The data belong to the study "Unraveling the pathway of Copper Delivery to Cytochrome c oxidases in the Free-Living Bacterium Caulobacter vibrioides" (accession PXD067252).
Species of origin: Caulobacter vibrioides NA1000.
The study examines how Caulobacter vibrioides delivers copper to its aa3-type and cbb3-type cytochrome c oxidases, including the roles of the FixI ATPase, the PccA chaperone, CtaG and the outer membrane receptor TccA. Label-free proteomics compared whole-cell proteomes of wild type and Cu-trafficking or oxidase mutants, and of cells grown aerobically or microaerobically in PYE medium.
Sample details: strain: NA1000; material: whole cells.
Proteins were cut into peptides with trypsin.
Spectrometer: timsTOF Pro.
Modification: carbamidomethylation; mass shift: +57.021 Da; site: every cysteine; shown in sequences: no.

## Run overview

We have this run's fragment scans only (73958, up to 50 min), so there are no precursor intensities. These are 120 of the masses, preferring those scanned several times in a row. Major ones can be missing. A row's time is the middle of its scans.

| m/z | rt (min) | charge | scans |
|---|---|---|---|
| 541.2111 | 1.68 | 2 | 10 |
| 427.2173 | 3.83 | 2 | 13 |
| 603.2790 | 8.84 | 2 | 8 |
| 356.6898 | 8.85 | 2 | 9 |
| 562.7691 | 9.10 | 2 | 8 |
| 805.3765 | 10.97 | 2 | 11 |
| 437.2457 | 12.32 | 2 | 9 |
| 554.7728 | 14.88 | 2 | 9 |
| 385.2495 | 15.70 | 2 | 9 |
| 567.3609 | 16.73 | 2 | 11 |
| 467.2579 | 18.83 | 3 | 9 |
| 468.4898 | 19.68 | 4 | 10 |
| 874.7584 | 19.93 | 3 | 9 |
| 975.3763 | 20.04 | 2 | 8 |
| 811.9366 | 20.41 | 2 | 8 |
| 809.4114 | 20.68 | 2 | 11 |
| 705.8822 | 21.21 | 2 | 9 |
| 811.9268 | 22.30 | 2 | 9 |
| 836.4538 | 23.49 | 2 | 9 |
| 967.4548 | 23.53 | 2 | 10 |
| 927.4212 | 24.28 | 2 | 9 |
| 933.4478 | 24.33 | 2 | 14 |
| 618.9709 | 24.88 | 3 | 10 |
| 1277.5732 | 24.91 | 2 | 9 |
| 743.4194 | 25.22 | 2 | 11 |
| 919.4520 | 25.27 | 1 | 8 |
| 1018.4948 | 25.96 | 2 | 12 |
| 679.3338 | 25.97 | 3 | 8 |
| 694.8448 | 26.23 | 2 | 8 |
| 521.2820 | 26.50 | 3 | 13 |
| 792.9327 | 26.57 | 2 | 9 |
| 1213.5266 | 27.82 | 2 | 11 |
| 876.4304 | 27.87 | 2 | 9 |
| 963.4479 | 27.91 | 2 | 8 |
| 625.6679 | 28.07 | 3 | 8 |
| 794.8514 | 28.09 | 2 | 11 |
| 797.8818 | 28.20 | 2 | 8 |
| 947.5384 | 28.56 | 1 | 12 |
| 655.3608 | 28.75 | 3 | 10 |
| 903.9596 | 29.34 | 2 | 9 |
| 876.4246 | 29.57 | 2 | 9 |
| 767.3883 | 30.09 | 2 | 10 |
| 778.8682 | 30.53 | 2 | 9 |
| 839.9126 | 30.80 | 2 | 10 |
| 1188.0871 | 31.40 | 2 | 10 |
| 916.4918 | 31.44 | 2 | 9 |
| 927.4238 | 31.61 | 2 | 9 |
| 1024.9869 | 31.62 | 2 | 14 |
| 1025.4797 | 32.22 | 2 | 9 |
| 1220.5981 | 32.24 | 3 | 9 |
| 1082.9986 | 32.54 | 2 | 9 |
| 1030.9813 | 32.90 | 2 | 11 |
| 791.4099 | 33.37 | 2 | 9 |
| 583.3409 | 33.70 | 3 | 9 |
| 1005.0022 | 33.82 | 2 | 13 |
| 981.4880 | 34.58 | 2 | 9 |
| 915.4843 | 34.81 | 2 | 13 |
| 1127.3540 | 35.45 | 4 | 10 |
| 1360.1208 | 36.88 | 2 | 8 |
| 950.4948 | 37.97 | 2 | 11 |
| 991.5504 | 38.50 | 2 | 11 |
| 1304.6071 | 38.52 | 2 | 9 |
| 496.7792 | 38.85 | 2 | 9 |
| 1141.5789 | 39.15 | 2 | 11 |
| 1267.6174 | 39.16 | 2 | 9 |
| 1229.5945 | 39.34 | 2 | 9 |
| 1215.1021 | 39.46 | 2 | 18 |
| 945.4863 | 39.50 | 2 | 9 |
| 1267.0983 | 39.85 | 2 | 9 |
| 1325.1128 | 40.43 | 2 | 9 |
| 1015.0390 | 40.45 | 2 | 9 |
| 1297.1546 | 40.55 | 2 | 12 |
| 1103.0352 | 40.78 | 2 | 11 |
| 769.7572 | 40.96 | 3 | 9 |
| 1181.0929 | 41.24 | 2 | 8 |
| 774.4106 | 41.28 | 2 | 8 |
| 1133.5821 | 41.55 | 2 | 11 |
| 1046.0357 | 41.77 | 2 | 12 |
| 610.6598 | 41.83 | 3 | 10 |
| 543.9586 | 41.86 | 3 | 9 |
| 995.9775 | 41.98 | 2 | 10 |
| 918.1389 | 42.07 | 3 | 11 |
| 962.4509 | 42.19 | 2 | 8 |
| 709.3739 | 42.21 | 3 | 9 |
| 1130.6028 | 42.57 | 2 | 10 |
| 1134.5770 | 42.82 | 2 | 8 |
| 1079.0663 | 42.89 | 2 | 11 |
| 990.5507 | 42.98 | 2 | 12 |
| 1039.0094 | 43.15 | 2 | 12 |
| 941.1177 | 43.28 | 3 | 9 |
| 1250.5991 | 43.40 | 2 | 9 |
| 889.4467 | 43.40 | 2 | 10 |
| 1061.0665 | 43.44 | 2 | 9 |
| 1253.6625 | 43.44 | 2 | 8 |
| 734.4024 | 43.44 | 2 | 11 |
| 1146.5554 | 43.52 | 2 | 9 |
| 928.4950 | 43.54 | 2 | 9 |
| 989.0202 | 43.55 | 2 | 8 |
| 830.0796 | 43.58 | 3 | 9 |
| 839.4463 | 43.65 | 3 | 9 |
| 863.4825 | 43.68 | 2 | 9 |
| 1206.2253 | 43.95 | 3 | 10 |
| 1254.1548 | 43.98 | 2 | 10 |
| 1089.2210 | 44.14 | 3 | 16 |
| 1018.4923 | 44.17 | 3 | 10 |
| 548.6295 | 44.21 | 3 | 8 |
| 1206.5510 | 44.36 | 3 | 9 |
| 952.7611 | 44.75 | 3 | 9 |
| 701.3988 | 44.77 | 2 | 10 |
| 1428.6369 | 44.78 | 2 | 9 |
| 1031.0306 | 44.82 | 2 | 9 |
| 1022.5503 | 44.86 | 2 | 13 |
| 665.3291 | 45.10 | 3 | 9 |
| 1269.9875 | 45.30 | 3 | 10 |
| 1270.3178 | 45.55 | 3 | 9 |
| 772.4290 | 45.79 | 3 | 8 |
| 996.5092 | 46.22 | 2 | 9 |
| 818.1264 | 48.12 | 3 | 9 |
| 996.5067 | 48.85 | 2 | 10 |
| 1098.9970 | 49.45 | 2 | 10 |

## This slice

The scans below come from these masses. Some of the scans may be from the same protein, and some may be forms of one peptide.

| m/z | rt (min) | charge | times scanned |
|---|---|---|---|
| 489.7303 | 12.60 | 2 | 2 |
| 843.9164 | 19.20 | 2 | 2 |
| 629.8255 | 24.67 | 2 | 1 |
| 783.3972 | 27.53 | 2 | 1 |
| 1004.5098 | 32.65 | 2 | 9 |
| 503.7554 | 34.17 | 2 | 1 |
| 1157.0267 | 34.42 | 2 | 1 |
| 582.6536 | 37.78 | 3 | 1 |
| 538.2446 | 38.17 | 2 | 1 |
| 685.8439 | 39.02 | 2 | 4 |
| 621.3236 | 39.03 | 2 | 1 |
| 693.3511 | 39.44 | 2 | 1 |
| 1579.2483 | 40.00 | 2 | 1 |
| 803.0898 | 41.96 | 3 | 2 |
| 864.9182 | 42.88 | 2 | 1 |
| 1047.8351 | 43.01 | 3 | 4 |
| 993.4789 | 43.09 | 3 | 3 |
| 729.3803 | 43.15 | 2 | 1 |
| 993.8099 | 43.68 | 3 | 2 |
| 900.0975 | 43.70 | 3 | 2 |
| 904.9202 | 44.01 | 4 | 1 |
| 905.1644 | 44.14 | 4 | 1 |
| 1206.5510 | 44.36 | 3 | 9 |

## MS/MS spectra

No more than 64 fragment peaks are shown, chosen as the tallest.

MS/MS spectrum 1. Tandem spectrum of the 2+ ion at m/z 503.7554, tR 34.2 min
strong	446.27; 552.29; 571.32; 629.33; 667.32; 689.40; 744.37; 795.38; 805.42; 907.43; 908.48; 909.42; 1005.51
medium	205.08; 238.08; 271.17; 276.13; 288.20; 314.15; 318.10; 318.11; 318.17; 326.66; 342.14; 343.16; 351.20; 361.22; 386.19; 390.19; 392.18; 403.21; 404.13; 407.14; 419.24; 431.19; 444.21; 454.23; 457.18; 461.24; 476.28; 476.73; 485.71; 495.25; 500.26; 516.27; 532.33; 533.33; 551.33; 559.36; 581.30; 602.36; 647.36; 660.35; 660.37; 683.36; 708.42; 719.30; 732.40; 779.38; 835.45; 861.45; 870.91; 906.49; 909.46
Identified fragments: {"y2 +LR": 288.20, "y3 +M": 419.24, "y4 +L": 532.33, "y5 +D[-18.0106]": 629.33, "y6 +D": 744.37, "y7 +Y": 907.43, "y7++": 454.23, "b6": 719.30, "y2-NH3": 271.17, "b4-H2O": 457.18, "precursor-NH3++": 495.25}
Sequences that fit:
  VYDD[-18.0106]LMLR: 60%
  VYD[-18.0106]DLMLR: 30%
The site of the modification is ambiguous.

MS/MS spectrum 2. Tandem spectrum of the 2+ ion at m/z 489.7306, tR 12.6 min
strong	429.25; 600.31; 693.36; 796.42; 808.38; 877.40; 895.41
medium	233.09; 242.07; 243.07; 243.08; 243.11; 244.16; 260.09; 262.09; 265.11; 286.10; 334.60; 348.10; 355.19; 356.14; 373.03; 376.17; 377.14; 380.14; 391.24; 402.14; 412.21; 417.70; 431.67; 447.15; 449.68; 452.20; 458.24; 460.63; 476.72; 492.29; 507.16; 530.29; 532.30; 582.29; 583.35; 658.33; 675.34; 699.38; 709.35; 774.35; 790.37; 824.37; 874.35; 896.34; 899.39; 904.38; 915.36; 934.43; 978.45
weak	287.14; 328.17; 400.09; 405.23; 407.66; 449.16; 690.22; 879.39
Identified fragments: {"y2 +PK": 244.16, "y4 +GQ": 429.25, "y5 +T": 530.29, "y6 +Y": 693.36, "y7 +D": 808.38, "y8 +S": 895.41, "b3 +T[-18.0106]SD": 286.10, "b4 +Y": 449.16, "y3-NH3": 355.19, "y4-NH3": 412.21, "y6-H2O": 675.34, "y7-H2O": 790.37, "y8-H2O": 877.40, "precursor": 978.45, "internal-DYT": 380.14}
Sequences that fit:
  T[-18.0106]SDYTGQPK: 65%
  TS[-18.0106]DYTGQPK: 20%
  something else: 15%
The site of the modification is ambiguous.

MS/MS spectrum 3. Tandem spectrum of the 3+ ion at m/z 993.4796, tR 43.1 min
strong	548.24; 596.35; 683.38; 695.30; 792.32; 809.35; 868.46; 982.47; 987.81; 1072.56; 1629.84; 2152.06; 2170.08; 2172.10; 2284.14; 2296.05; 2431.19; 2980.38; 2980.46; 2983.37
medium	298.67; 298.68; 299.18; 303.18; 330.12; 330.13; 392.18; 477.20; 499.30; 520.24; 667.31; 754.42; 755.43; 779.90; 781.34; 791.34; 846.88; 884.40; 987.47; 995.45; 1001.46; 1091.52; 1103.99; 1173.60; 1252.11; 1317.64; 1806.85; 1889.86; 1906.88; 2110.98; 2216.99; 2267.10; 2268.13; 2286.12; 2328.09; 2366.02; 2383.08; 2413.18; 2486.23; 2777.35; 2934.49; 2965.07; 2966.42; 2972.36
Identified fragments: {"y3 +AGR": 303.18, "y5 +PV": 499.30, "y6 +P": 596.35, "y6++": 298.68, "y7 +S": 683.38, "y8 +A": 754.42, "y9 +N": 868.46, "y11 +GF": 1072.56, "y12 +T": 1173.60, "y16++": 779.90, "y17 +A": 1629.84, "y22": 2170.08, "y23 +N": 2284.14, "y24 +F": 2431.19, "b3 +AEE": 330.13, "b4 +F": 477.20, "b5 +A": 548.24, "b6 +F": 695.30, "b7 +N": 809.35, "b18": 1906.88, "b20 +GF": 2110.98, "b22 +NA": 2296.05, "b23 +S": 2383.08, "y22-H2O": 2152.06, "y23-NH3": 2267.10, "y24-H2O": 2413.18, "b7-H2O": 791.34, "b7-NH3": 792.32, "b18-NH3": 1889.86, "a5": 520.24, "a6": 667.31, "precursor-H2O+++": 987.47, "precursor-NH3+++": 987.81}
Sequences that fit:
  AEEFAFNPSQDLATGNLTGFNASPPVAGR: 99%

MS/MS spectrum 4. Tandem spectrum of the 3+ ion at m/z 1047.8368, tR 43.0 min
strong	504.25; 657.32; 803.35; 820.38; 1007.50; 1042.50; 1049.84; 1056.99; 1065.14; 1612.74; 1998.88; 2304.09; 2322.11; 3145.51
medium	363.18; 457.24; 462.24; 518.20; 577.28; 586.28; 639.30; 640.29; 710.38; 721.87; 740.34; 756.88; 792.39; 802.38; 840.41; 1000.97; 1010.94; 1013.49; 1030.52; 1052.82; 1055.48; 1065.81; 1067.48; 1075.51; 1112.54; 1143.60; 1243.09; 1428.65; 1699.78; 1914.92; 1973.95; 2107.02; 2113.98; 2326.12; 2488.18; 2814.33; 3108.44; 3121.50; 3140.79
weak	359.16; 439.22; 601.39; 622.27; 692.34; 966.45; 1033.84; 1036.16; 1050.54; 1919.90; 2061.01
Identified fragments: {"y3 +MGR": 363.18, "y4 +V": 462.24, "y5 +D": 577.28, "y6 +Y": 740.34, "y9 +PAV": 1007.50, "y9++": 504.25, "y13": 1428.65, "y15 +PS": 1612.74, "y16 +S": 1699.78, "y20": 1998.88, "y23 +PIL": 2322.11, "y24++ +Y": 1243.09, "b4": 457.24, "b5 +E": 586.28, "b6 +A": 657.32, "b7 +Y": 820.38, "b9 +PI": 1030.52, "b10 +L": 1143.60, "b19": 1914.92, "y23-H2O": 2304.09, "b4-H2O": 439.22, "b6-H2O": 639.30, "b6-NH3": 640.29, "b7-H2O": 802.38, "b7-NH3": 803.35, "b9-NH3": 1013.49, "internal-TQE": 359.16}
Sequences that fit:
  NLTQEAYPILGGNASPSNSGYPAVYDVMGR: 99%

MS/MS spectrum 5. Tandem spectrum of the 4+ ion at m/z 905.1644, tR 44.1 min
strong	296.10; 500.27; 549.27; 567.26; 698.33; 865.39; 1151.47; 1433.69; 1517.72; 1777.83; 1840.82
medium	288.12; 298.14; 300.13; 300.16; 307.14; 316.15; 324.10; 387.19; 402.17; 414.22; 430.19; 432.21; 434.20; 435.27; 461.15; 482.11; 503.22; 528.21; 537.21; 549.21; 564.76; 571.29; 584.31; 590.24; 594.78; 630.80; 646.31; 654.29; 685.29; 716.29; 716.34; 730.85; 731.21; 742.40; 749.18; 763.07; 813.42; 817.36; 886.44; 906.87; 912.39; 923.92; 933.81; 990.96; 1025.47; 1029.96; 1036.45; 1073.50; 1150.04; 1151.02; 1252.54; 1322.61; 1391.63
Identified fragments: {"y2 +CK": 307.14, "y4 +PY": 567.26, "y5 +S": 654.29, "y7 +PN": 865.39, "y9 +GN": 1036.45, "y10 +N[+0.9840]": 1151.47, "y13++ +PLV": 730.85, "y14 +G": 1517.72, "y16 +CY": 1840.82, "b3 +VTD": 316.15, "b4 +A": 387.19, "b5 +I": 500.27, "b7 +DT": 716.34, "b15": 1433.69, "b18 +MNV": 1777.83, "y16-NH3++": 912.39, "b3-H2O": 298.14, "b7-H2O": 698.33, "internal-TDA": 288.12, "internal-DAI": 300.16, "internal-NVCY": 537.21}
Sequences that fit:
  VTDAIDTFGGGTANLMNVCYGPLVN[+0.9840]GNPNSPYCK: 90%

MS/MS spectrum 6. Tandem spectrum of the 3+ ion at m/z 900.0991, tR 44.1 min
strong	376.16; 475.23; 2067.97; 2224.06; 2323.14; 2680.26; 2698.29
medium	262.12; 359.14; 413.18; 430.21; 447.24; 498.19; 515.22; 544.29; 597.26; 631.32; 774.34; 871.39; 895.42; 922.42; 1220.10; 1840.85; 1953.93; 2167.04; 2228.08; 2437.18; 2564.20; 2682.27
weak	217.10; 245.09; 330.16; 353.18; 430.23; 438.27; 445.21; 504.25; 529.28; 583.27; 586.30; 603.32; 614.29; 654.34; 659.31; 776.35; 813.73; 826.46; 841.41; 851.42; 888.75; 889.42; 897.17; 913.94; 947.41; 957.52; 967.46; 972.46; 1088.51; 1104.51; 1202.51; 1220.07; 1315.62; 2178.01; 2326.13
Identified fragments: {"y4": 430.23, "y5 +N": 544.29, "y6 +D": 659.31, "y6++": 330.16, "y7 +D": 774.34, "y9 +VV": 972.46, "y11 +DD": 1202.51, "y12 +L": 1315.62, "y15++ +W[+15.9949]SH": 871.39, "y16 +V": 1840.85, "y17 +L": 1953.93, "y18 +N": 2067.97, "y19 +V": 2167.04, "y20 +G": 2224.06, "y21 +V": 2323.14, "b2 +FN": 262.12, "b3 +N": 376.16, "b4 +V": 475.23, "b6 +GV": 631.32, "b9 +NLV": 957.52, "b22": 2437.18, "b2-NH3": 245.09, "b3-NH3": 359.14, "b5-NH3": 515.22, "b6-NH3": 614.29, "b8-NH3": 841.41, "a4": 447.24, "precursor": 2698.29, "internal-NLVW[+15.9949]": 529.28}
Sequences that fit:
  FNNVGVNLVW[+15.9949]SHLDDVVDDNPASR: 70%
  something else: 30%

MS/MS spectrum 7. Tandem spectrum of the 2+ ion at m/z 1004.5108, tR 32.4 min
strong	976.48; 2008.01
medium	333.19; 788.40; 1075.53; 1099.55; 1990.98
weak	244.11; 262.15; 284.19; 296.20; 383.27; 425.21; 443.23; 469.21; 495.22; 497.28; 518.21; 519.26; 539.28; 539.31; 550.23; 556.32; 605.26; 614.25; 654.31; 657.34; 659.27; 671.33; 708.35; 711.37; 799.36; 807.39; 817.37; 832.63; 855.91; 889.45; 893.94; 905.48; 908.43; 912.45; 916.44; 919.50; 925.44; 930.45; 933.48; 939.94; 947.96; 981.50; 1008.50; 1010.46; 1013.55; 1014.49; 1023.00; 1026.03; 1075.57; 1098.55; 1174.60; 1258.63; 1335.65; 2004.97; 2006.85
Identified fragments: {"y2 +SR": 262.15, "y3 +A": 333.19, "y7": 788.40, "y8 +T": 889.45, "y9 +S": 976.48, "y10 +V": 1075.53, "y11 +V": 1174.60, "y17++": 912.45, "y18++ +A": 947.96, "b5": 443.23, "b6 +I": 556.32, "b7 +D": 671.33, "b9 +YV": 933.48, "y6-NH3": 657.34, "b5-H2O": 425.21, "b6-NH3": 539.28, "b7-NH3": 654.31, "b8-NH3": 817.37, "b9-NH3": 916.44, "precursor": 2008.01}
Sequences that fit:
  LANGSIDYVVSTNQNVASR: 99%

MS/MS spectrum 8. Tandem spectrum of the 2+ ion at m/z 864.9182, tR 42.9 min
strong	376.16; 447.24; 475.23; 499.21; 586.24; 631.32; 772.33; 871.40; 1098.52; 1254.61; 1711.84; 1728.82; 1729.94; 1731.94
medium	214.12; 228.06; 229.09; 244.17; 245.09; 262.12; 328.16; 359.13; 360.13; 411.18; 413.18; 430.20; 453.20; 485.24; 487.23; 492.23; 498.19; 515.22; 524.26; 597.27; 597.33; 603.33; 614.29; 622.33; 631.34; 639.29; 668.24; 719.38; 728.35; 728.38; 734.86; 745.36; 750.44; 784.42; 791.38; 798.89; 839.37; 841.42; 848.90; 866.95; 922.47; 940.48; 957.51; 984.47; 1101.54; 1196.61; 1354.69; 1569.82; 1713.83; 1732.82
Identified fragments: {"y4": 499.21, "y5 +S": 586.24, "y6 +W": 772.33, "y7 +V": 871.40, "y8 +L": 984.47, "y9 +N": 1098.52, "y11 +GV": 1254.61, "y14++ +NNV": 791.38, "b2 +FN": 262.12, "b3 +N": 376.16, "b4 +V": 475.23, "b6 +GV": 631.32, "b7 +N": 745.36, "b9 +LV": 957.51, "b2-NH3": 245.09, "b3-NH3": 359.13, "b5-NH3": 515.22, "b6-NH3": 614.29, "b7-NH3": 728.35, "b8-NH3": 841.42, "b9-NH3": 940.48, "a4": 447.24, "precursor": 1728.82, "internal-NV": 214.12, "internal-NN": 229.09, "internal-NNV": 328.16, "internal-WSHL": 524.26}
Sequences that fit:
  FNNVGVNLVWSHLDD: 99%

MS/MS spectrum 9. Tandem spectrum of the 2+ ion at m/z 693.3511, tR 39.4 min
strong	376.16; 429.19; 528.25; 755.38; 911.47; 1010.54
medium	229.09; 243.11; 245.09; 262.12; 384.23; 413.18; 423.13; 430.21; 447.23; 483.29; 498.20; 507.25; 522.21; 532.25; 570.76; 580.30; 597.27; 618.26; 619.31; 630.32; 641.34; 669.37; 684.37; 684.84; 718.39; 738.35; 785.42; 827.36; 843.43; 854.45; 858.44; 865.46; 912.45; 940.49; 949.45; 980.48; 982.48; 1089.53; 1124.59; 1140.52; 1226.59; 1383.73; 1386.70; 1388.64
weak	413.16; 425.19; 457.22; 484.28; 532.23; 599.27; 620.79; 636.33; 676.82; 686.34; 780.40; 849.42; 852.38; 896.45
Relative to scan 8, the neutral mass is about 343.13 Da lighter. Recurring here: that scan's b2 and b3. Shifted by that mass: scan 8's y5 to 243.11 (y2 here), y6 to 429.19 (y3 here), y7 to 528.25 (y4 here), y8 to 641.34 (y5 here), y9 to 755.38 (y6 here).
Identified fragments: {"y2 +SH": 243.11, "y3 +W": 429.19, "y4 +V": 528.25, "y5 +L": 641.34, "y6 +N": 755.38, "y7 +V": 854.45, "y8 +G": 911.47, "y9 +V": 1010.54, "y10 +N": 1124.59, "b2 +FN": 262.12, "b3 +N": 376.16, "b5 +VG": 532.25, "b8 +VNL": 858.44, "y6-NH3": 738.35, "y8-H2O++": 447.23, "b2-NH3": 245.09, "b4-H2O": 457.22, "b9-NH3": 940.49, "precursor-NH3++": 684.84, "internal-GVNL": 384.23}
Sequences that fit:
  FNNVGVNLVWSH: 99%

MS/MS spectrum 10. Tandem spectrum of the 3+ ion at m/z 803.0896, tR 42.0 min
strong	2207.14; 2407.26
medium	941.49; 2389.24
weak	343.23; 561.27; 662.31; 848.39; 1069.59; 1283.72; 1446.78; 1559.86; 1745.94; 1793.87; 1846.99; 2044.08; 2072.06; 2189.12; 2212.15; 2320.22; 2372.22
Identified fragments: {"y3 +PVK": 343.23, "y9": 941.49, "y10 +K": 1069.59, "y12 +TI": 1283.72, "y13 +Y": 1446.78, "y14 +L": 1559.86, "y15 +W": 1745.94, "y16 +T": 1846.99, "y18 +T[-18.0106]N": 2044.08, "y19 +Y": 2207.14, "y20 +L": 2320.22, "b5": 561.27, "b6 +T": 662.31, "b7 +W": 848.39, "b15": 1793.87, "y19-H2O": 2189.12, "precursor": 2407.26}
Sequences that fit:
  SLYT[-18.0106]NTWLYTIKPDDISAPVK: 70%
  SLYTNT[-18.0106]WLYTIKPDDISAPVK: 10%
  S[-18.0106]LYTNTWLYTIKPDDISAPVK: 10%
  something else: 10%
The site of the modification is ambiguous.

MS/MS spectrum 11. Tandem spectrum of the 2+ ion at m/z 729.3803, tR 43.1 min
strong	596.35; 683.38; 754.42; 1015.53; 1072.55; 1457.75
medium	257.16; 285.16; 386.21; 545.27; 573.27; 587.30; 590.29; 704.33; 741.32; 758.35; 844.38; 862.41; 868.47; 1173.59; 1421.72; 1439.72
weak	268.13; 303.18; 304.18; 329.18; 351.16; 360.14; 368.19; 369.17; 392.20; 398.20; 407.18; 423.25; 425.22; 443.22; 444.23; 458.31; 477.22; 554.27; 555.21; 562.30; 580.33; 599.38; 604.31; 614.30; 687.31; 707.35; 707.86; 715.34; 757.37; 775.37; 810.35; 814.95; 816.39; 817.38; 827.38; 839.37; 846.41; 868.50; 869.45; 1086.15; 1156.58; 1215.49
Relative to scan 3, the neutral mass is about 1520.67 Da lighter. The peaks in common include that scan's y3, y6, y7, y8, y9, y11 and y12. Shifted by that mass: that scan's b18 to 386.21 (b4 here), b22 to 775.37 (b8 here), b23 to 862.41 (b9 here).
Identified fragments: {"y3 +AGR": 303.18, "y6 +PPV": 596.35, "y7 +S": 683.38, "y8 +A": 754.42, "y9 +N": 868.47, "y10 +F": 1015.53, "y11 +G": 1072.55, "y12 +T": 1173.59, "y12++": 587.30, "b3 +GNL": 285.16, "b4 +T": 386.21, "b5 +G": 443.22, "b6 +F": 590.29, "b7 +N": 704.33, "b8 +A": 775.37, "b9 +S": 862.41, "y12-NH3": 1156.58, "b3-NH3": 268.13, "b4-H2O": 368.19, "b4-NH3": 369.17, "b5-H2O": 425.22, "b6-NH3": 573.27, "b7-NH3": 687.31, "b8-NH3": 758.35, "a3": 257.16, "a6": 562.30, "precursor": 1457.75}
Sequences that fit:
  GNLTGFNASPPVAGR: 99%

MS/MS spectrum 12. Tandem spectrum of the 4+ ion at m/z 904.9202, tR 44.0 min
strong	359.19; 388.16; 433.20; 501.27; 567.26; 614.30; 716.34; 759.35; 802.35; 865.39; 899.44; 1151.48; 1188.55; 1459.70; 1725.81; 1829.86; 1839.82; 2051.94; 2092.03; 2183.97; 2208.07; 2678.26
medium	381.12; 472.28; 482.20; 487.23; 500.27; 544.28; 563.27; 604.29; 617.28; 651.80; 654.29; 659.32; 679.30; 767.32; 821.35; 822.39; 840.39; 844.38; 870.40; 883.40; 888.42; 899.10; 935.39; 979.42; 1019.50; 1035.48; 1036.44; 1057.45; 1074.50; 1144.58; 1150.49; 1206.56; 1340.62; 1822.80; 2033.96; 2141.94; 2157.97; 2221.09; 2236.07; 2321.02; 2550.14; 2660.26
Against scan 5, the neutral mass is about 0.98 Da lighter. Recurring here: that scan's b5, b7, y4, y5, y7 and y9. Shifted by that mass: that scan's y10 to 1150.49, y16 to 1839.82.
Identified fragments: {"y4": 567.26, "y5 +S": 654.29, "y7 +PN": 865.39, "y7++": 433.20, "y8 +N": 979.42, "y9 +G": 1036.44, "y10 +N": 1150.49, "y13 +PLV": 1459.70, "y15++ +YG": 840.39, "y16 +C": 1839.82, "y19 +MNV": 2183.97, "b5": 500.27, "b7 +DT": 716.34, "b13": 1206.56, "b21": 2157.97, "y16-NH3": 1822.80, "y25-NH3++": 1340.62, "b13-H2O": 1188.55, "a5": 472.28, "internal-CYG": 381.12}
Sequences that fit:
  VTDAIDTFGGGTANLMNVCYGPLVNGNPNSPYCK: 90%

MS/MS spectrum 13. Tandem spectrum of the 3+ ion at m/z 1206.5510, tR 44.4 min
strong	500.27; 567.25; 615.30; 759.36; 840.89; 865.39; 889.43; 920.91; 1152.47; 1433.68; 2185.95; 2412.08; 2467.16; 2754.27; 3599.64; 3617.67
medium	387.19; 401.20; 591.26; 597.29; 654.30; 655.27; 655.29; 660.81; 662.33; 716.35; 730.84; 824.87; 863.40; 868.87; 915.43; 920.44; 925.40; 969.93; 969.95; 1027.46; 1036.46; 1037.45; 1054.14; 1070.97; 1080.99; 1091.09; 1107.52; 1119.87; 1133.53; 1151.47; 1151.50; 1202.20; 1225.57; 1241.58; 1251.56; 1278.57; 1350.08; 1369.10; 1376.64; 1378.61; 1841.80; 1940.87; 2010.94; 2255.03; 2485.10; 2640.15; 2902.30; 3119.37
The same neutral mass as scan 5, at another charge and at about the same time. The peaks in common include that scan's b7, b15, y4, y5, y7, y9, y10 and y13++.
Identified fragments: {"y4": 567.25, "y5 +S": 654.30, "y7 +PN": 865.39, "y9 +GN": 1036.46, "y10 +N[+0.9840]": 1151.47, "y13++ +PLV": 730.84, "y14++ +G": 759.36, "y15++ +Y": 840.89, "y16++ +C": 920.91, "y18++ +NV": 1027.46, "y21 +NLM": 2412.08, "y27": 2902.30, "b4": 387.19, "b5 +I": 500.27, "b6 +D": 615.30, "b7 +T": 716.35, "b8 +F": 863.40, "b9 +G": 920.44, "b15": 1433.68, "b22": 2255.03, "b24 +LV": 2467.16, "y26-H2O++": 1369.10, "b6-H2O": 597.29, "y9 13C": 1037.45, "y10 13C": 1152.47}
Sequences that fit:
  VTDAIDTFGGGTANLMNVCYGPLVN[+0.9840]GNPNSPYCK: 95%

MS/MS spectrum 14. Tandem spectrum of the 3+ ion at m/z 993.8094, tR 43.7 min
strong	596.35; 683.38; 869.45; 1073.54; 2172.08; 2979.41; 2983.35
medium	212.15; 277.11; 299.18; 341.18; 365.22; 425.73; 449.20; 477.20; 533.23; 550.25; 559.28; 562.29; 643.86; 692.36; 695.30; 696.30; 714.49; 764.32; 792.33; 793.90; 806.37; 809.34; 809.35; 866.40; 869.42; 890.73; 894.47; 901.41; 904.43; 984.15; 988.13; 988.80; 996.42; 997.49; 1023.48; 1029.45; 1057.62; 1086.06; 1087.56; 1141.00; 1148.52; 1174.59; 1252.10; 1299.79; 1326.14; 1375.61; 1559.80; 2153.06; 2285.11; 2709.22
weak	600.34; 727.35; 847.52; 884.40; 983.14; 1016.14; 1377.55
Against scan 3, the neutral mass is about 0.99 Da heavier. Recurring here: scan 3's b4, b6, b7, y6 and y7. Shifted by that mass: that scan's y9 to 869.45, y11 to 1073.54, y12 to 1174.59, y23 to 2285.11.
Identified fragments: {"y6": 596.35, "y7 +S": 683.38, "y9 +N[+0.9840]A": 869.45, "y11 +GF": 1073.54, "y12 +T": 1174.59, "y16": 1559.80, "y22++": 1086.06, "y23 +N": 2285.11, "y25++ +AF": 1252.10, "b4": 477.20, "b6 +AF": 695.30, "b7 +N": 809.35, "y14-H2O++": 692.36, "y22-H2O": 2153.06, "b7-NH3": 792.33, "a4": 449.20, "precursor-NH3+++": 988.13, "precursor": 2979.41, "internal-PPVA": 365.22}
Sequences that fit:
  AEEFAFNPSQDLATGNLTGFN[+0.9840]ASPPVAGR: 85%
  something else: 15%

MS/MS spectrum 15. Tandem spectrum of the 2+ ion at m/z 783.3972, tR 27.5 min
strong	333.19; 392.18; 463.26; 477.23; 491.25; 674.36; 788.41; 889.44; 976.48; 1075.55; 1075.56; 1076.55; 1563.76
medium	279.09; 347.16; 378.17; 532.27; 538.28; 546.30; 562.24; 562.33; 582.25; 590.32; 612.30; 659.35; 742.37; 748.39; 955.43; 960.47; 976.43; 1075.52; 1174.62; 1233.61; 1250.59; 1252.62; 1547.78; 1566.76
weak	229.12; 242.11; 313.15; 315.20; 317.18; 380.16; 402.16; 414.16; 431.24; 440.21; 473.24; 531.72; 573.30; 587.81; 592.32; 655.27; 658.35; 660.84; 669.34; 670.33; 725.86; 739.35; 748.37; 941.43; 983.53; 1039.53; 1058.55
Compared with scan 7, this peptide measures about 442.23 Da lighter. Shared peaks include scan 7's y3, y7, y8, y9, y10 and y11. Shifted by that mass: scan 7's b9 to 491.25 (b4 here).
Identified fragments: {"y3 +ASR": 333.19, "y5 +NV": 546.30, "y6 +Q": 674.36, "y7 +N": 788.41, "y8 +T": 889.44, "y9 +S": 976.48, "y10 +V": 1075.55, "y10++": 538.28, "y11 +V": 1174.62, "y11++": 587.81, "y12++ +Y": 669.34, "b2 +ID": 229.12, "b3 +Y": 392.18, "b4 +V": 491.25, "b5 +V": 590.32, "b11": 1233.61, "y12-NH3++": 660.84, "b4-H2O": 473.24, "b6-H2O": 659.35, "a4": 463.26, "internal-DYV": 378.17, "internal-DYVV": 477.23}
Sequences that fit:
  IDYVVSTNQNVASR: 99%

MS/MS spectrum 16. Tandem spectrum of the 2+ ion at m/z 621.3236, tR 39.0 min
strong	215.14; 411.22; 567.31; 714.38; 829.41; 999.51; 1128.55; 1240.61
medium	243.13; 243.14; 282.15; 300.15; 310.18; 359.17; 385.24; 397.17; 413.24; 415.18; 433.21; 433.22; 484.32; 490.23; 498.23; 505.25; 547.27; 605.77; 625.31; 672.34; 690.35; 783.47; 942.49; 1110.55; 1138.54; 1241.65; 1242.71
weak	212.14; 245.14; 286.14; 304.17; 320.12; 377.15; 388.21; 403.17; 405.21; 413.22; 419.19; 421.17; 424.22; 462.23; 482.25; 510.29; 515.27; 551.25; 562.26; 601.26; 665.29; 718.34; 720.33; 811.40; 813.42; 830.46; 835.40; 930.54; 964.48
Identified fragments: {"y2 +YK": 310.18, "y3 +T": 411.22, "y4 +V": 510.29, "y5 +G": 567.31, "y6 +F": 714.38, "y7 +D": 829.41, "y8 +L": 942.49, "y9 +G": 999.51, "y10 +E": 1128.55, "b2 +LE": 243.13, "b3 +G": 300.15, "b4 +L": 413.24, "y7-H2O": 811.40, "y10-H2O": 1110.55, "b3-H2O": 282.15, "b8-H2O": 813.42, "a2": 215.14, "a4": 385.24, "internal-GLD": 286.14, "internal-FGV": 304.17, "internal-DFG": 320.12, "internal-FGVT": 405.21, "internal-EGLD": 415.18, "internal-DFGV": 419.19, "internal-GLDF": 433.21}
Sequences that fit:
  LEGLDFGVTYK: 99%

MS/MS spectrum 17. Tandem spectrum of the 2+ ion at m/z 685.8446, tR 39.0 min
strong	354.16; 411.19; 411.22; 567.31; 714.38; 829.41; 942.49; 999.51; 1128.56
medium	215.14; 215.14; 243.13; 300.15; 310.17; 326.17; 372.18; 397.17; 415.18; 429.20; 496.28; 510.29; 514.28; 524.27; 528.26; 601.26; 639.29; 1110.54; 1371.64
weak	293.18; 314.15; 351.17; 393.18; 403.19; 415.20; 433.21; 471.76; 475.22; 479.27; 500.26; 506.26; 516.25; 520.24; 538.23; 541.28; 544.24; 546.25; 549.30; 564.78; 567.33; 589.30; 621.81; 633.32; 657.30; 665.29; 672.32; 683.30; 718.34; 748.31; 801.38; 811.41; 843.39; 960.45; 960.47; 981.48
Against scan 16, this peptide measures about 129.04 Da heavier. Recurring here: that scan's y3, y4, y5, y6, y7, y8, y9 and y10. Moved by the same mass: scan 16's b2 to 372.18 (b3 here), b3 to 429.20 (b4 here).
Identified fragments: {"y2 +YK": 310.17, "y3 +T": 411.22, "y4 +V": 510.29, "y5 +G": 567.31, "y6 +F": 714.38, "y7 +D": 829.41, "y7++": 415.20, "y8 +L": 942.49, "y8++": 471.76, "y9 +G": 999.51, "y9++": 500.26, "y10 +E": 1128.56, "y10++": 564.78, "b2 +EL": 243.13, "b3 +E": 372.18, "b4 +G": 429.20, "b6 +LD": 657.30, "b9 +FGV": 960.47, "y5-H2O": 549.30, "y7-H2O": 811.41, "y10-H2O": 1110.54, "b3-H2O": 354.16, "b4-H2O": 411.19, "b5-H2O": 524.27, "b6-H2O": 639.29, "b8-H2O": 843.39, "a2": 215.14, "internal-LEG": 300.15, "internal-EGLD": 415.18, "internal-GLDF": 433.21}
Sequences that fit:
  ELEGLDFGVTYK: 99%

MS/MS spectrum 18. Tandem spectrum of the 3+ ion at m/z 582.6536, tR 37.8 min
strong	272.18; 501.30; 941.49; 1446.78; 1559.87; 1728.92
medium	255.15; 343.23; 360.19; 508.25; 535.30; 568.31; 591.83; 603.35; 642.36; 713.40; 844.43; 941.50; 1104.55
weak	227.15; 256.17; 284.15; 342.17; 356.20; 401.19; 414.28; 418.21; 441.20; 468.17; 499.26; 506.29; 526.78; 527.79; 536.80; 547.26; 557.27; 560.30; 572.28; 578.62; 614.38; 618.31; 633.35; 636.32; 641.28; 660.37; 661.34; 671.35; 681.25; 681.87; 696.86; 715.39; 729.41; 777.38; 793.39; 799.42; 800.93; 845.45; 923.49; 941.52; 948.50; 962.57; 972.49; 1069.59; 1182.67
Identified fragments: {"y3 +PVK": 343.23, "y4 +A": 414.28, "y5 +S": 501.30, "y6 +I": 614.38, "y7 +D": 729.41, "y8 +D": 844.43, "y9 +P": 941.49, "y10 +K": 1069.59, "y10++": 535.30, "y11 +I": 1182.67, "y11++": 591.83, "y12++ +T": 642.36, "y13 +Y": 1446.78, "y14 +L": 1559.87, "y9-H2O": 923.49, "y10-NH3++": 526.78, "y12-H2O++": 633.35, "y13-NH3++": 715.39, "a2": 272.18, "internal-YTIK": 506.29}
Sequences that fit:
  WLYTIKPDDISAPVK: 99%

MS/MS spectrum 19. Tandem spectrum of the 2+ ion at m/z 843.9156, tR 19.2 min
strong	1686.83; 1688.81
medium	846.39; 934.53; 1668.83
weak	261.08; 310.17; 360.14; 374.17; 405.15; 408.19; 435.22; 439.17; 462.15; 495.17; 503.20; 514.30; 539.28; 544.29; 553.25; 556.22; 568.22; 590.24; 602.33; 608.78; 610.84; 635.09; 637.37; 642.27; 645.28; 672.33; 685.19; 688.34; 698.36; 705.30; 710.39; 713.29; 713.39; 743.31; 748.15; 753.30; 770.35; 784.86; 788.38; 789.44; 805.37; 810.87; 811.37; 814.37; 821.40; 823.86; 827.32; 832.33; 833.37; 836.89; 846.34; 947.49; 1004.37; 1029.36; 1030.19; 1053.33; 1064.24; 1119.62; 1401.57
Identified fragments: {"y2 +YK": 310.17, "y4 +QT": 539.28, "y8": 934.53, "y10 +GQ": 1119.62, "y11++ +T": 610.84, "b5": 568.22, "b7 +GQ": 753.30, "y11-NH3++": 602.33, "b8-H2O": 832.33, "precursor": 1686.83}
Sequences that fit:
  TSDYTGQPKAVQTYK: 90%

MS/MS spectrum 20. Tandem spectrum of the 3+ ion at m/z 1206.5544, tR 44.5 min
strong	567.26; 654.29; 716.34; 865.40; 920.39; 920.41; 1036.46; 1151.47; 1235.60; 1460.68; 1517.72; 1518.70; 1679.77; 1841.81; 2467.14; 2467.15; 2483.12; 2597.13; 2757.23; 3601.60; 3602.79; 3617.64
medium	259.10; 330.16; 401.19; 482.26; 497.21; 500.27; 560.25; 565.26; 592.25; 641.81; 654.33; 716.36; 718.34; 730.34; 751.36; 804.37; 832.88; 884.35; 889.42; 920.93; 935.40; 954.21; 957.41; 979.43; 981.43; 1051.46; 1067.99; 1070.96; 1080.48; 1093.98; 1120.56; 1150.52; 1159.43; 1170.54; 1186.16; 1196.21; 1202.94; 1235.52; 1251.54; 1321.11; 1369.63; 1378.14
Same precursor as scan 13 and at about the same time. Shared peaks include scan 13's b5, b7, b24, y4, y5, y7, y9 and y10.
Identified fragments: {"y4": 567.26, "y5 +S": 654.29, "y7 +PN": 865.40, "y8 +N": 979.43, "y9 +G": 1036.46, "y10 +N[+0.9840]": 1151.47, "y13 +PLV": 1460.68, "y14 +G": 1517.72, "y22": 2483.12, "y24++ +GT": 1321.11, "y26++ +GG": 1378.14, "b5": 500.27, "b7 +DT": 716.36, "b24": 2467.15, "y26-NH3++": 1369.63, "b5-H2O": 482.26, "precursor": 3617.64, "internal-IDT": 330.16}
Sequences that fit:
  VTDAIDTFGGGTANLMNVCYGPLVN[+0.9840]GNPNSPYCK: 90%

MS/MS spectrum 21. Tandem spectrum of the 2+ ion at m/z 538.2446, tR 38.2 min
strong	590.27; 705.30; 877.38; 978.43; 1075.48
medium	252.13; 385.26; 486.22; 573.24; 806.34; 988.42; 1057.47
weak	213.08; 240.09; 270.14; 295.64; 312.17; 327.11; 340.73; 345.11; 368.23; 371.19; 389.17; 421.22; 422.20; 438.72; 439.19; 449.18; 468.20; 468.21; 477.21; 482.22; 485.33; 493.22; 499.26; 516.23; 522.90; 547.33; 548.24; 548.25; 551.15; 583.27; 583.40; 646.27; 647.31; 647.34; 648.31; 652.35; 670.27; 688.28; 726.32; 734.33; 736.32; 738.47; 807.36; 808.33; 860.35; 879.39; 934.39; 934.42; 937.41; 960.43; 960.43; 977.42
Identified fragments: {"y4": 493.22, "y5 +P": 590.27, "y5++": 295.64, "y6 +D": 705.30, "y7 +T": 806.34, "y8 +A": 877.38, "y8++": 439.19, "y9 +T": 978.43, "b3 +PTA": 270.14, "b4 +T": 371.19, "b5 +D": 486.22, "b6 +P": 583.27, "y5-NH3": 573.24, "y8-NH3": 860.35, "y9-H2O": 960.43, "b3-H2O": 252.13, "b5-H2O": 468.21, "precursor": 1075.48, "internal-DP": 213.08}
Sequences that fit:
  PTATDPCSAR: 99%

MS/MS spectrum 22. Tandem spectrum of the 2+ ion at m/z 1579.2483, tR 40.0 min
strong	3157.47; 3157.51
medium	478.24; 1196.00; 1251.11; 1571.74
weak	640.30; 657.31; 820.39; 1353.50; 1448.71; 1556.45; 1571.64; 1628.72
Against scan 4, the neutral mass is about 15.99 Da heavier. Recurring here: that scan's b6. Moved by the same mass: that scan's y4 to 478.24, y15 to 1628.72.
Identified fragments: {"y4": 478.24, "y15": 1628.72, "b6": 657.31, "b6-NH3": 640.30, "precursor": 3157.47}
Sequences that fit:
  NLTQEAYPILGGNASPSNSGYPAVYDVM[+15.9949]GR: 60%
  something else: 40%

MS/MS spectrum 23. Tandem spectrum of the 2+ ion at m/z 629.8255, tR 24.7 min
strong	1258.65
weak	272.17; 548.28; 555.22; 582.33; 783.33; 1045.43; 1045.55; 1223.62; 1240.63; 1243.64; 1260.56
Identified fragments: {"y2 +PR": 272.17, "y5 +NPV": 582.33, "precursor": 1258.65}
Sequences that fit:
  CRGFGVNPVPR: 60%
  something else: 40%

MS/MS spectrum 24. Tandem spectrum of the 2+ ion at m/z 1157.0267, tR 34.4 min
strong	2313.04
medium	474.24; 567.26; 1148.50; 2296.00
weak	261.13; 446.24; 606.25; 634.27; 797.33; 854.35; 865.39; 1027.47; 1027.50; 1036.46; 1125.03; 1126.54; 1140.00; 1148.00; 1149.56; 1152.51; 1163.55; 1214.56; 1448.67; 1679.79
Relative to scan 12, this peptide measures about 1303.61 Da lighter. The peaks in common include scan 12's y4, y7 and y9. Shifted by that mass: that scan's b21 to 854.35 (b7 here).
Identified fragments: {"y4": 567.26, "y7 +PNS": 865.39, "y9 +GN": 1036.46, "y15": 1679.79, "b2 +LM[+15.9949]": 261.13, "b4 +NV": 474.24, "b5 +C": 634.27, "b6 +Y": 797.33, "b7 +G": 854.35, "b10 +PLV": 1163.55, "b13 +NGN": 1448.67, "precursor-CH4SO++": 1125.03, "precursor-NH3++": 1148.50, "precursor": 2313.04}
Sequences that fit:
  LM[+15.9949]NVCYGPLVNGNPNSPYCK: 90%

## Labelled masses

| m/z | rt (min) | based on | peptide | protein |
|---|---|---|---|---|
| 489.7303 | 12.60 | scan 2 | T[-18.0106]SDYTGQPK (site uncertain) | TonB-dependent receptor (A0A0H3CBS1) |
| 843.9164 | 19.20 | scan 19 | TSDYTGQPKAVQTYK | TonB-dependent receptor (A0A0H3CBS1) |
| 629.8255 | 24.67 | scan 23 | CRGFGVNPVPR (uncertain) | TonB-dependent receptor (A0A0H3CBS1), if the peptide is right |
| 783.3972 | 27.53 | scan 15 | IDYVVSTNQNVASR | TonB-dependent receptor (A0A0H3CBS1) |
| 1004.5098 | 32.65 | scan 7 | LANGSIDYVVSTNQNVASR | TonB-dependent receptor (A0A0H3CBS1) |
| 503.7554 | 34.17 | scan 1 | VYDD[-18.0106]LMLR (site uncertain) | TonB-dependent receptor (A0A0H3CBS1) |
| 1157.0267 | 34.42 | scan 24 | LM[+15.9949]NVCYGPLVNGNPNSPYCK | TonB-dependent receptor (A0A0H3CBS1) |
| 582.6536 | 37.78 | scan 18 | WLYTIKPDDISAPVK | TonB-dependent receptor (A0A0H3CBS1) |
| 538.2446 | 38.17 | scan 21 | PTATDPCSAR | TonB-dependent receptor (A0A0H3CBS1) |
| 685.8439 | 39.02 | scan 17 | ELEGLDFGVTYK | TonB-dependent receptor (A0A0H3CBS1) |
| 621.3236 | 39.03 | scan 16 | LEGLDFGVTYK | TonB-dependent receptor (A0A0H3CBS1) |
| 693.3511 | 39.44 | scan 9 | FNNVGVNLVWSH | TonB-dependent receptor (A0A0H3CBS1) |
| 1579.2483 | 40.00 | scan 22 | NLTQEAYPILGGNASPSNSGYPAVYDVM[+15.9949]GR (uncertain) | TonB-dependent receptor (A0A0H3CBS1), if the peptide is right |
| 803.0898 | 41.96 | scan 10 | SLYT[-18.0106]NTWLYTIKPDDISAPVK (site uncertain) | TonB-dependent receptor (A0A0H3CBS1) |
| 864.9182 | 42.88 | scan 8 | FNNVGVNLVWSHLDD | TonB-dependent receptor (A0A0H3CBS1) |
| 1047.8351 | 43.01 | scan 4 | NLTQEAYPILGGNASPSNSGYPAVYDVMGR | TonB-dependent receptor (A0A0H3CBS1) |
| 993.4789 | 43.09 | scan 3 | AEEFAFNPSQDLATGNLTGFNASPPVAGR | TonB-dependent receptor (A0A0H3CBS1) |
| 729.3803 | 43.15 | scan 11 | GNLTGFNASPPVAGR | TonB-dependent receptor (A0A0H3CBS1) |
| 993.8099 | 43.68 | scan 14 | AEEFAFNPSQDLATGNLTGFN[+0.9840]ASPPVAGR | TonB-dependent receptor (A0A0H3CBS1) |
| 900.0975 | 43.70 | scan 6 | FNNVGVNLVW[+15.9949]SHLDDVVDDNPASR (uncertain) | TonB-dependent receptor (A0A0H3CBS1), if the peptide is right |
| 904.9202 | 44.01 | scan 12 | VTDAIDTFGGGTANLMNVCYGPLVNGNPNSPYCK | TonB-dependent receptor (A0A0H3CBS1) |
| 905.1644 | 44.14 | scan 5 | VTDAIDTFGGGTANLMNVCYGPLVN[+0.9840]GNPNSPYCK | TonB-dependent receptor (A0A0H3CBS1) |
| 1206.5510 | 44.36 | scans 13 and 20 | VTDAIDTFGGGTANLMNVCYGPLVN[+0.9840]GNPNSPYCK | TonB-dependent receptor (A0A0H3CBS1) |

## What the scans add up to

- Scans 1, 2, 3, 4, 5, 7, 8, 9, 10, 11, 12, 13, 14, 15, 16, 17, 18, 19, 20, 21 and 24: 17 peptides of TonB-dependent receptor (CCNA_02910, A0A0H3CBS1). These scans cover residues 555-583, 615-629, 636-643, 667-676, 749-782, 787-817, 835-855, 885-899 and 940-969 of its 979 residues. Scans 6, 22 and 23 may belong here too.